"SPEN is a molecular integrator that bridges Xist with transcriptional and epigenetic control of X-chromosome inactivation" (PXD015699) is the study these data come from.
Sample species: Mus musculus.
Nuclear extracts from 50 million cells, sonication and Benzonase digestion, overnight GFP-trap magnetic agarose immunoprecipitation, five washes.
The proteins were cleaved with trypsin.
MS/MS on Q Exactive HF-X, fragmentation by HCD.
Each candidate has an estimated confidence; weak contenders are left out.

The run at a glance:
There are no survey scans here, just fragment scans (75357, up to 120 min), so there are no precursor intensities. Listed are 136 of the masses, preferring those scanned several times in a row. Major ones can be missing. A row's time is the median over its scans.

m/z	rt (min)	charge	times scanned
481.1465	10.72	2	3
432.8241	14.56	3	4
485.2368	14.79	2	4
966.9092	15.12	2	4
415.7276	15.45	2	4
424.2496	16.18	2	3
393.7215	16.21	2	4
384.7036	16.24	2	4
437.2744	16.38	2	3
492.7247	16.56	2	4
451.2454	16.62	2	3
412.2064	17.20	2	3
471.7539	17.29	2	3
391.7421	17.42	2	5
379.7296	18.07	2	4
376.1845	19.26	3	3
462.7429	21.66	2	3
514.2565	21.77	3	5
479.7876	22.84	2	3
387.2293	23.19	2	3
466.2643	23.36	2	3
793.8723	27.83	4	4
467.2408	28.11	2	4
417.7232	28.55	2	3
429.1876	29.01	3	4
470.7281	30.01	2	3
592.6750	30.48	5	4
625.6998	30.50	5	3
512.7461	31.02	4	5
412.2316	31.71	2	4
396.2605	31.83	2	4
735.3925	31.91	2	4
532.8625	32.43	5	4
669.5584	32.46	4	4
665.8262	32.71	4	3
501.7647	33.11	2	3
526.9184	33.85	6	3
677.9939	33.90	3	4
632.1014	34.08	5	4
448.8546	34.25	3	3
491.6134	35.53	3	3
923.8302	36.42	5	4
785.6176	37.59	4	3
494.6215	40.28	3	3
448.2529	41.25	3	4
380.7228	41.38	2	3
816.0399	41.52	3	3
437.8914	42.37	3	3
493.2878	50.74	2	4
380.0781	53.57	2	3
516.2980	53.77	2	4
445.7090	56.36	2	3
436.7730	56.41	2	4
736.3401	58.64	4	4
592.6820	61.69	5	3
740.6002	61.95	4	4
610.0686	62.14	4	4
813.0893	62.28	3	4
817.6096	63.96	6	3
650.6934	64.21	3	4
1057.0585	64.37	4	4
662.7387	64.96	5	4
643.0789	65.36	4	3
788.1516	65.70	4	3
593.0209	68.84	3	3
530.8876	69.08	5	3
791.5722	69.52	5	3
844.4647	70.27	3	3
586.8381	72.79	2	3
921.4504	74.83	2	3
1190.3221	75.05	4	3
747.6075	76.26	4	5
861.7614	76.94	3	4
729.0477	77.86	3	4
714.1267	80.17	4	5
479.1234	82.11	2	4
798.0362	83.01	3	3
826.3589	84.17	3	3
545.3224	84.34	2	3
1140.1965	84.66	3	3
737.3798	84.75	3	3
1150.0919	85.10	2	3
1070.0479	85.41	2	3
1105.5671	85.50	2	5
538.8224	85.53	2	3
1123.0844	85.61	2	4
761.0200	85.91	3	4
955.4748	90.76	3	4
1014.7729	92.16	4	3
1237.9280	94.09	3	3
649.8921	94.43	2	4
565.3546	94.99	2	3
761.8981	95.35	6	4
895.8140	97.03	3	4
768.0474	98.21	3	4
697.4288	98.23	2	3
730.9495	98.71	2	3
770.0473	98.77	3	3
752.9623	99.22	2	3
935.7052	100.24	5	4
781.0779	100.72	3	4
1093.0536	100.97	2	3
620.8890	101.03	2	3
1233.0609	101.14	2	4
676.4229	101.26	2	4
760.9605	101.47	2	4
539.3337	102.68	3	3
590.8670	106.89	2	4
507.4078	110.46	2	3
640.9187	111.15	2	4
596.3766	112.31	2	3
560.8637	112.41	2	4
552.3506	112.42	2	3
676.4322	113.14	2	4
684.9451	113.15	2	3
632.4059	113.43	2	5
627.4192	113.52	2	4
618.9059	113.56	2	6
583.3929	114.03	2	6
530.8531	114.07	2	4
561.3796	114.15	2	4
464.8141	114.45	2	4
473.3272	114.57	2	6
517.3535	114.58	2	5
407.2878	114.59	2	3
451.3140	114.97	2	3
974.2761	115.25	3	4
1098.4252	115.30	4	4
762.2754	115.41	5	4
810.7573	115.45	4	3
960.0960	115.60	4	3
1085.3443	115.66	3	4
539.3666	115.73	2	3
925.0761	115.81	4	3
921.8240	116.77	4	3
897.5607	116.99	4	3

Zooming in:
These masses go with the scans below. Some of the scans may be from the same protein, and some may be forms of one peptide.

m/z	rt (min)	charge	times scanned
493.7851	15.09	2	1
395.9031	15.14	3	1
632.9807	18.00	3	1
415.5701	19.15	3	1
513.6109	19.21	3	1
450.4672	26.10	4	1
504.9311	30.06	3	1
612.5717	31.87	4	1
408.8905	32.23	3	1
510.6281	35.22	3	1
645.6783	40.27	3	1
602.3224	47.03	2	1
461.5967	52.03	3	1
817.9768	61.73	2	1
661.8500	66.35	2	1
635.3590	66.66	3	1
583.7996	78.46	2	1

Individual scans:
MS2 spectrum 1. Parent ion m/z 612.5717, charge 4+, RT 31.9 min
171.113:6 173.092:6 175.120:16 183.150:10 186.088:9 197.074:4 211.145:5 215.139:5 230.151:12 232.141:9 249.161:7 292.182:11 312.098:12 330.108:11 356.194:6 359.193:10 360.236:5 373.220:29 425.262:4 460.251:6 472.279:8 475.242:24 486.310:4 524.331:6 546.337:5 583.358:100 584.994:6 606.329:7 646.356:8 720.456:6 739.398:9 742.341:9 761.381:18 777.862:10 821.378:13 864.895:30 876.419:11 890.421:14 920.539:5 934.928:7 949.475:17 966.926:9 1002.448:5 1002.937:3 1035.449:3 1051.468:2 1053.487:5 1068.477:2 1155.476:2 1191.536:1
Fragment ions:
ion	m/z
y5	583.358
y3	373.220
y1	175.120
b2	230.151
y5^2	292.182
b16^2	876.419
internal IP-CO	183.150
b3	359.193
y13^2	739.398
internal GQ	186.088
b4	472.279
internal IG	171.113
y3-NH3	356.194
y8	920.539
internal IP	211.145
y4	486.310
Ranked matches:
1. TKEIGQQGQENADKSHIPLPTR | 90%

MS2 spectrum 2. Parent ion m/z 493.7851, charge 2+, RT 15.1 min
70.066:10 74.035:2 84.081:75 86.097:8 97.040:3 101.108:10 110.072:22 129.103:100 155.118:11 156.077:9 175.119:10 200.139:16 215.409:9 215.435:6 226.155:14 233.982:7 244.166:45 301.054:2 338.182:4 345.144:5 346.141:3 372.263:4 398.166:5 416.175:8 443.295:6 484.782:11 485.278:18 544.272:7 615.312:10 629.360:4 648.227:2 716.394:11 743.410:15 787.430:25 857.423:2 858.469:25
Fragment ions:
ion	m/z
y1-H2O	129.103
K-NH3 immonium	84.081
y2	244.166
y9	858.469
y8	787.430
p-NH3^2	485.278
b2	200.139
b8	743.410
y2-H2O	226.155
y7	716.394
p-H2O^2	484.782
P immonium	70.066
a1	101.108
b7	615.312
b6	544.272
y4	443.295
y6	629.360
y3	372.263
Ranked matches:
1. KAASGEAKPK | 99%

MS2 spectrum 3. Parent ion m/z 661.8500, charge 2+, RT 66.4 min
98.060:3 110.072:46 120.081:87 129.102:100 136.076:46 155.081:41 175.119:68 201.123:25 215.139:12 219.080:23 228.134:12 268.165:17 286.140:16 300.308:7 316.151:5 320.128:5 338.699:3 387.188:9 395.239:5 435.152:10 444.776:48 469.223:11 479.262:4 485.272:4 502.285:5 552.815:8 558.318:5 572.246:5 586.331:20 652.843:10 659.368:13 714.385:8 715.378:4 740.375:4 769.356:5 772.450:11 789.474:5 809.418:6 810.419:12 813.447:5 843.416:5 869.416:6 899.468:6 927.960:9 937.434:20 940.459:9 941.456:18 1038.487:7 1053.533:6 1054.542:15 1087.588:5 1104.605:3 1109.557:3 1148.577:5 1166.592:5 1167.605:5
Fragment ions:
ion	m/z
y1	175.119
y7^2	444.776
b2	219.080
y5-NH3	659.368
y6-NH3	772.450
b4	435.152
p-H2O^2	652.843
y9^2	552.815
b10	1148.577
b3	320.128
y6	789.474
y4-NH3	558.318
y6^2	395.239
y8^2	502.285
y9-NH3	1087.588
internal TDV	316.151
y5^2	338.699
y9	1104.605
Ranked matches:
1. SMTDVLTMLRR | 99%

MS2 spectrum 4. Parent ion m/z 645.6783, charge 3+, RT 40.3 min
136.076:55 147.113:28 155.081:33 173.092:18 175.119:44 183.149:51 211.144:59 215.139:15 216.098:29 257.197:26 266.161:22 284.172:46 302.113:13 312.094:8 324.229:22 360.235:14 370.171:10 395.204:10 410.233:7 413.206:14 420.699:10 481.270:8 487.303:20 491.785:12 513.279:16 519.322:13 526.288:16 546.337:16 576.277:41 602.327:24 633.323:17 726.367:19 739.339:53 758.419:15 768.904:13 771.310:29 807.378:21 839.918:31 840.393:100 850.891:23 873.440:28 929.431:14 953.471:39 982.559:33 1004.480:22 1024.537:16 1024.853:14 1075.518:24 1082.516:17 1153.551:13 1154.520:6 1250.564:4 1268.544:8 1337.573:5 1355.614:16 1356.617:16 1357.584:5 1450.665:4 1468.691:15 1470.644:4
Fragment ions:
ion	m/z
y6	840.393
internal PL	211.144
Y immonium	136.076
y5	739.339
internal PL-CO	183.149
y2	284.172
y4	576.277
y7	953.471
b9	982.559
y14^2	839.918
y1	147.113
b2	257.197
y2-H2O	266.161
internal PLL	324.229
y8	1082.516
internal PLLSD	526.288
y11 iso1	1356.617
y11	1355.614
internal LT	215.139
y12	1468.691
y9	1153.551
b9^2	491.785
y5^2	370.171
y3-H2O	395.204
y6^2	420.699
y10-H2O	1250.564
Ranked matches:
1. KKPLLSDAELTYYEHK | 99%
Likely also present: NTAMDAQEALAR, 2+, precursor 645.81. Ions: y1 175.119, b2 216.098, y7 758.419, y8 873.440, y9 1004.480, y10 1075.518

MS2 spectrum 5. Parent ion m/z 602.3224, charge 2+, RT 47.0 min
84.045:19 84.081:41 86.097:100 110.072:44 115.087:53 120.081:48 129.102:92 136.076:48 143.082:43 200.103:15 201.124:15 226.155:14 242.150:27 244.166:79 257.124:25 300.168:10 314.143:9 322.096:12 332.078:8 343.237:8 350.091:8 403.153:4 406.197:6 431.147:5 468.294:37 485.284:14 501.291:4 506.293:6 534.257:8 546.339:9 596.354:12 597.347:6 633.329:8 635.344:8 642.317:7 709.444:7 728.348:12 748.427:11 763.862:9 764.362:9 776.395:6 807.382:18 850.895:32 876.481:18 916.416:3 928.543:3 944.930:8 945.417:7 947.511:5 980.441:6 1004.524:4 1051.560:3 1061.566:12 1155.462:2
Fragment ions:
ion	m/z
L/I immonium	86.097
y1-H2O	129.102
y2	244.166
a2	115.087
Y immonium	136.076
b2	143.082
K-NH3 immonium	84.081
internal GAL	242.150
b4	257.124
E-H2O immonium	84.045
y8	876.481
b3	200.103
y2-H2O	226.155
y11	1061.566
y6	748.427
y3	343.237
y5	635.344
internal LEY	406.197
y4	506.293
y9	947.511
y10	1004.524
Ranked matches:
1. AAGGAGALEYVPK | 99%

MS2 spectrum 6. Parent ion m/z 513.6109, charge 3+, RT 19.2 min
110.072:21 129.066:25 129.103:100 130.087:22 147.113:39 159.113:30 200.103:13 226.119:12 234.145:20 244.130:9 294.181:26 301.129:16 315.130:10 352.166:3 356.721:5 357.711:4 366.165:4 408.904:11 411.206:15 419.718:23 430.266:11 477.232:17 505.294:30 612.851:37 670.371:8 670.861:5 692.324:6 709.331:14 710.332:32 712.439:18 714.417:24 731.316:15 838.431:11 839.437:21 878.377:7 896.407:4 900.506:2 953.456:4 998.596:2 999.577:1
Fragment ions:
ion	m/z
y1-H2O	129.103
y1	147.113
y12^2	612.851
b2	129.066
y1-NH3	130.087
y2	234.145
y7	712.439
b3	200.103
internal APG	226.119
y4	430.266
b4	315.130
y13^2	670.371
y7^2	356.721
y10	998.596
Ranked matches:
1. AGADPESKAPGKPVSK | 99%

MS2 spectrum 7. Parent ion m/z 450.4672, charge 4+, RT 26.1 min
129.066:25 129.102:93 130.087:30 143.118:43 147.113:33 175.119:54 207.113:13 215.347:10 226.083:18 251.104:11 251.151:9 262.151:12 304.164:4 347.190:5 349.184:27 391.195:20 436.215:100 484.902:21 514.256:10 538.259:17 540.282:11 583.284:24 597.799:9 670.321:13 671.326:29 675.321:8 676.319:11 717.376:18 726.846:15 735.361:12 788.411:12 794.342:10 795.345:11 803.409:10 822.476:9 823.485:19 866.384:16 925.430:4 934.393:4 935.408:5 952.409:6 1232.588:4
Fragment ions:
ion	m/z
y1	175.119
y10^2	671.326
y3	391.195
y4	538.259
y11-NH3^2	726.846
y11^2	735.361
y8^2	540.282
y12^3	514.256
y9^2	597.799
y2	304.164
Ranked matches:
1. NSGAQFDRKEQFSER | 99%

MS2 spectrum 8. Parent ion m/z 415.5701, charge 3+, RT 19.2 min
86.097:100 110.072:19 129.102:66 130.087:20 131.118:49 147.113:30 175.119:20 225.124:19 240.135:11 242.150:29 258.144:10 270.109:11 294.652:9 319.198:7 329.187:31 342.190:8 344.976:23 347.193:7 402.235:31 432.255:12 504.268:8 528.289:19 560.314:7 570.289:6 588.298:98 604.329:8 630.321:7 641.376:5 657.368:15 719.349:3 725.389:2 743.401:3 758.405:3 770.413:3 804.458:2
Fragment ions:
ion	m/z
L/I immonium	86.097
y1-H2O	129.102
y3-H2O	329.187
y1	147.113
y1-NH3	130.087
b5	528.289
y2-H2O	258.144
y5	604.329
b3	342.190
y3	347.193
b6	641.376
b7	770.413
y7	804.458
Ranked matches:
1. NRAVSIEKAEK | 99%

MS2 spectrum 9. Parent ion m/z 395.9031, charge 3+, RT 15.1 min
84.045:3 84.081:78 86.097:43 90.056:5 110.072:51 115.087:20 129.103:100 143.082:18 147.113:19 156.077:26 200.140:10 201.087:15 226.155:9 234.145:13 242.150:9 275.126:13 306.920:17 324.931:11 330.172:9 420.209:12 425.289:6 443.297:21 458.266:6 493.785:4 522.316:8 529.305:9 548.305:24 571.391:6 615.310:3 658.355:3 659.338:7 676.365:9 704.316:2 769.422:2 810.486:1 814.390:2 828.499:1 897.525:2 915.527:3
Relative to scan 2, this peptide measures about 199.13 Da heavier. Recurring here: scan 2's b2 and b7. Moved by the same mass: scan 2's y2 to 443.297 (y4 here), y3 to 571.391 (y5 here), y6 to 828.499 (y8 here), y7 to 915.527 (y9 here).
Fragment ions:
ion	m/z
y1-H2O	129.103
K-NH3 immonium	84.081
y4	443.297
y1	147.113
b2	200.140
y11^2	529.305
y4-H2O	425.289
y9^2	458.266
y5	571.391
y10^2	493.785
E-H2O immonium	84.045
y9	915.527
b7	615.310
y8	828.499
y8-H2O	810.486
Ranked matches:
1. KAASGEAKPKAK | 90%

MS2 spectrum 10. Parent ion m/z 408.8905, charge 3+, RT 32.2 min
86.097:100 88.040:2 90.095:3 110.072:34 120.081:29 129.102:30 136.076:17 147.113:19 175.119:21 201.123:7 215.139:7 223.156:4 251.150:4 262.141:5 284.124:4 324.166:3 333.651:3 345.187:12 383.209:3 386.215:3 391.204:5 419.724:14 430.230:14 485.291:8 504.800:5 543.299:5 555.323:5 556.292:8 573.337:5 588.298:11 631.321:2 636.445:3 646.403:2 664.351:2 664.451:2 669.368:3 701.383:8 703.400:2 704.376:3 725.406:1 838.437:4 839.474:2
Fragment ions:
ion	m/z
L/I immonium	86.097
H immonium	110.072
y1-H2O	129.102
y1	147.113
y8^2	419.724
y4	430.230
y6	588.298
y7	701.383
y11^2	556.292
b2	201.123
internal HI	251.150
internal HI-CO	223.156
internal PGE	284.124
y8	838.437
internal SVH	324.166
Ranked matches:
1. LSSVHISAPGEK | 99%

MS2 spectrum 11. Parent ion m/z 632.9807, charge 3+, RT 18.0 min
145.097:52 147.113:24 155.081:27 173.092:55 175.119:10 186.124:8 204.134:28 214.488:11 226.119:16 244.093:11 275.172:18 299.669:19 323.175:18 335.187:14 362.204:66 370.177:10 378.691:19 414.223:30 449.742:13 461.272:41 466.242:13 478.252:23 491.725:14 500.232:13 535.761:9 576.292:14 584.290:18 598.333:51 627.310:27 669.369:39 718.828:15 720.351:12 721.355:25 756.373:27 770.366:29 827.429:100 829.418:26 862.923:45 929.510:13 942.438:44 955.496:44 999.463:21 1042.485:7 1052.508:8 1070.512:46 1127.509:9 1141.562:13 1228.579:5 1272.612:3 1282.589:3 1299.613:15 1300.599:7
Fragment ions:
ion	m/z
y9	827.429
y4	362.204
b2	173.092
a2	145.097
y6	598.333
y18^2	862.923
y11	955.496
b9	942.438
y5	461.272
y7	669.369
y9^2	414.223
y2	204.134
b7	756.373
b2-H2O	155.081
p-NH3^3	627.310
y1	147.113
y11^2	478.252
b10	999.463
b7^2	378.691
y6^2	299.669
y3	275.172
b3-H2O	226.119
b14	1299.613
b15^2	718.828
b10-NH3^2	491.725
y7^2	335.187
y13	1141.562
b10^2	500.232
y10^2	449.742
internal ADG	244.093
b7-NH3^2	370.177
b12	1127.509
y12-H2O	1052.508
y2-H2O	186.124
b13	1228.579
b14-NH3	1282.589
Ranked matches:
1. ATANRNQADGAGTAHVSAGK | 99%

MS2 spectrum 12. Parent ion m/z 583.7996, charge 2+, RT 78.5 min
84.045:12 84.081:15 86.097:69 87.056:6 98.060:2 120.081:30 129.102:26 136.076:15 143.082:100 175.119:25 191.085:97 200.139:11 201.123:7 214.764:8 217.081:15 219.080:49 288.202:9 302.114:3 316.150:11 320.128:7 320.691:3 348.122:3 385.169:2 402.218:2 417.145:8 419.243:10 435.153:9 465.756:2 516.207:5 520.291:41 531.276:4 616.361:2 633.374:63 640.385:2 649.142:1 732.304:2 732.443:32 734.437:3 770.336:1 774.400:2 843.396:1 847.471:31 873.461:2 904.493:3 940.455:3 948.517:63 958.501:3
Compared with scan 3, the neutral mass is about 156.10 Da lighter. Shared peaks include scan 3's b2, b3, b4 and y1. Moved by the same mass: scan 3's y6 to 633.374 (y5 here), y9 to 948.517 (y8 here).
Fragment ions:
ion	m/z
a2	191.085
L/I immonium	86.097
y5	633.374
y8	948.517
b2	219.080
y4	520.291
y6	732.443
y7	847.471
y1	175.119
internal TD	217.081
internal TDV	316.150
y3	419.243
y2	288.202
b4	435.153
b4-H2O	417.145
b3	320.128
b5-H2O	516.207
y9-H2O^2	531.276
internal MTD	348.122
b3-H2O	302.114
y8-H2O^2	465.756
y3-NH3	402.218
Ranked matches:
1. SMTDVLTMLR | 99%

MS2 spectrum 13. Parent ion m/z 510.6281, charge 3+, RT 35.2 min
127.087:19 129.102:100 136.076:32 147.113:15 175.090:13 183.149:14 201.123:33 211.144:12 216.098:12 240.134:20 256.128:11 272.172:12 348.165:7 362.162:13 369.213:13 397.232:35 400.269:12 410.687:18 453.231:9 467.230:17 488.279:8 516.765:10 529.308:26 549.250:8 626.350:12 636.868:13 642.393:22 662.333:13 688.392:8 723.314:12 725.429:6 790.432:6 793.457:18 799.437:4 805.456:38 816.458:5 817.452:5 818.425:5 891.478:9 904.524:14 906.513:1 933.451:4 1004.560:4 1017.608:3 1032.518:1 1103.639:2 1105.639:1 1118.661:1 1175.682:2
Fragment ions:
ion	m/z
y6	805.456
Y immonium	136.076
y4	529.308
y5	642.393
b2-H2O	240.134
y7	904.524
internal PGTL	369.213
y11^2	636.868
y3	400.269
b6	626.350
y2	272.172
internal PGT	256.128
y8	1017.608
y10	1175.682
y9	1118.661
Ranked matches:
1. KEPGTLVYIEKPR | 99%
Likely also present: GGREHGEPLVITKIEEGSK, 4+, precursor 509.77. Ions: y1 147.113, y5 549.250, y6 662.333, b7 723.314, y7 790.432, y8 891.478, b9 933.451, y9 1004.560, b10 1032.518

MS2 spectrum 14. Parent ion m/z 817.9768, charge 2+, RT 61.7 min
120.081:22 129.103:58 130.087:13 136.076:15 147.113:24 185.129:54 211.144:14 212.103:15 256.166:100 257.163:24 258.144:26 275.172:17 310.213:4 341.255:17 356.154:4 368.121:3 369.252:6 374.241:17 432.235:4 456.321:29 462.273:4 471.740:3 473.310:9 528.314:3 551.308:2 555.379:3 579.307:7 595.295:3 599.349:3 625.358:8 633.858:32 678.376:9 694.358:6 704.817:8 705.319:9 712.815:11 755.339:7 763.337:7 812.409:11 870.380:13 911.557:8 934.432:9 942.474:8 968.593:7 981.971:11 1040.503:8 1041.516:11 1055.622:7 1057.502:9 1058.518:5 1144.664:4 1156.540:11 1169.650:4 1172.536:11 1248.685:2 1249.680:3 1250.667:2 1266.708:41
Fragment ions:
ion	m/z
b3	256.166
y1-H2O	129.103
b2	185.129
y13	1266.708
y13^2	633.858
y4	456.321
internal ASV	258.144
y1	147.113
y3-H2O	341.255
internal PN	212.103
internal LP	211.144
y1-NH3	130.087
y9	911.557
y11	1055.622
y10	968.593
b4	369.252
y12	1169.650
internal VPI	310.213
y5	555.379
y11^2	528.314
y13-NH3	1249.680
y13-H2O	1248.685
Ranked matches:
1. LAALPNSGPTASVPIVK | 99%

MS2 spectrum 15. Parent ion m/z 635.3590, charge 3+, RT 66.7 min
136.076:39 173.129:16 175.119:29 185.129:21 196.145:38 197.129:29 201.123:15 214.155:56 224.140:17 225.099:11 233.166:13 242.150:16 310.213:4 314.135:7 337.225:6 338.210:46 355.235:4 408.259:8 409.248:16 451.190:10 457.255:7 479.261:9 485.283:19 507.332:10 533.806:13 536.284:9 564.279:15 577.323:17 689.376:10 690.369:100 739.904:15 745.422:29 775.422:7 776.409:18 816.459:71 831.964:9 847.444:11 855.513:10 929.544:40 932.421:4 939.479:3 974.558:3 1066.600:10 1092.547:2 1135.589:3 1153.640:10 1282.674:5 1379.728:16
Fragment ions:
ion	m/z
y12^2	690.369
y7	816.459
a2	214.155
b3-NH3	338.210
y8	929.544
y6	745.422
internal VP	197.129
y1	175.119
internal LA	185.129
b2-H2O	224.140
y10^2	577.323
y12	1379.728
b4-NH3	409.248
b2	242.150
y13^2	739.904
internal PESHL	564.279
y9^2	533.806
internal SH	225.099
b5-H2O	507.332
y10	1153.640
y9	1066.600
b9-H2O^2	479.261
y15^2	831.964
b4-H2O	408.259
internal PES	314.135
y14^2	775.422
b3-H2O	337.225
y11	1282.674
b3	355.235
Ranked matches:
1. QILAVPESHLASELQLR | 99%

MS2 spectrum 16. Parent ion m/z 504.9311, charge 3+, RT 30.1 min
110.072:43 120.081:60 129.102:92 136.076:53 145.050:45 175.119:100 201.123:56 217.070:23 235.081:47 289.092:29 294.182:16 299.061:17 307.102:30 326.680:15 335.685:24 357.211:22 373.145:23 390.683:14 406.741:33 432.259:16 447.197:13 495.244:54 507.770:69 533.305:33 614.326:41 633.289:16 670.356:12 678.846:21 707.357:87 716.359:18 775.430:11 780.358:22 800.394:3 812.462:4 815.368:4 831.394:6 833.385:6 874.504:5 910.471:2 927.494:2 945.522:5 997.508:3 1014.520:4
Fragment ions:
ion	m/z
y1	175.119
a2	129.102
y13^2	707.357
y9^2	507.770
internal VT	201.123
y11^2	614.326
y7^2	406.741
y6^2	357.211
y12^2	678.846
y9-NH3	997.508
y8-NH3	910.471
y8	927.494
Ranked matches:
1. VGENVSDVTPSRPR | 99%

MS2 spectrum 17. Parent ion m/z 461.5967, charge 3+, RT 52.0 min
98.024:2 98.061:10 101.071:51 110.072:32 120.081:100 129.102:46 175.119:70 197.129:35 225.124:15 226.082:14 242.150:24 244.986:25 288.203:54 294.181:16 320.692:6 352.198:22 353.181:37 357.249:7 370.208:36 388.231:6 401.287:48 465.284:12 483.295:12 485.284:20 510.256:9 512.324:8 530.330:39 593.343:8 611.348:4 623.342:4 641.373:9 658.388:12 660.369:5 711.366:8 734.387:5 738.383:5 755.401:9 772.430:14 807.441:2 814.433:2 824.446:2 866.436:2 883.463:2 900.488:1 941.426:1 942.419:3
Fragment ions:
ion	m/z
y1	175.119
y2	288.203
a1	101.071
y3	401.287
y4	530.330
b3-NH3	353.181
b3	370.208
b2	242.150
b3-H2O	352.198
b2-NH3	225.124
y6	772.430
b4-H2O	465.284
y5	658.388
b4	483.295
y6-NH3	755.401
b5-H2O	593.343
y4-H2O	512.324
y5-H2O^2	320.692
b5	611.348
y7-NH3	883.463
y7	900.488
Ranked matches:
1. QLQLQNQEILR | 99%

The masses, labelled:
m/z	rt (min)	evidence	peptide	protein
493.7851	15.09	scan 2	KAASGEAKPK	H1-3 (or a close relative)
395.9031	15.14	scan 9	KAASGEAKPKAK	H1-3 (or a close relative)
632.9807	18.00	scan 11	ATANRNQADGAGTAHVSAGK	Skt
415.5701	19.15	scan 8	NRAVSIEKAEK	Skt
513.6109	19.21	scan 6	AGADPESKAPGKPVSK	Rexo1
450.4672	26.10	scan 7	NSGAQFDRKEQFSER	Pcf11
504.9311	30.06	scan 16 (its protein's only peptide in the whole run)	VGENVSDVTPSRPR	Tubgcp6 (rests on one peptide)
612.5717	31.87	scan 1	TKEIGQQGQENADKSHIPLPTR	Skt
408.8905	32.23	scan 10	LSSVHISAPGEK	Rexo1
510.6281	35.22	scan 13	KEPGTLVYIEKPR	Skt
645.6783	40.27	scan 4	KKPLLSDAELTYYEHK	Pcf11
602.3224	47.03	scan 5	AAGGAGALEYVPK	Rexo1
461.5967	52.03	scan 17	QLQLQNQEILR	Skt
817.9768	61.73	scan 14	LAALPNSGPTASVPIVK	Marf1
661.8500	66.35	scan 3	SMTDVLTMLRR	Skt
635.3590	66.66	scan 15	QILAVPESHLASELQLR	Marf1
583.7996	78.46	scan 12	SMTDVLTMLR	Skt

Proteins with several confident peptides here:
- Scans 1, 3, 8, 11, 12, 13 and 17: 7 peptides of Sickle tail protein (Skt, A2AQ25). These scans cover residues 513-525, 601-620, 665-675, 809-819, 965-975 and 1308-1329 of its 1946 residues.
- Scans 2 and 9: 2 peptides of Histone H1.3 (H1-3, P43277). These scans cover residues 111-122 of its 221 residues. Each could also come from a close relative.
- Scans 4 and 7: 2 peptides of PCF11 cleavage and polyadenylation factor subunit (Pcf11, A0A9S4HM55). These scans cover residues 510-525 and 573-587 of its 1476 residues.
- Scans 5, 6 and 10: 3 peptides of RNA exonuclease 1 homolog (Rexo1, Q7TT28). These scans cover residues 182-194, 296-311 and 711-722 of its 1213 residues.
- Scans 14 and 15: 2 peptides of Meiosis regulator and mRNA stability factor 1 (Marf1, Q8BJ34). These scans cover residues 673-689 and 1574-1590 of its 1730 residues.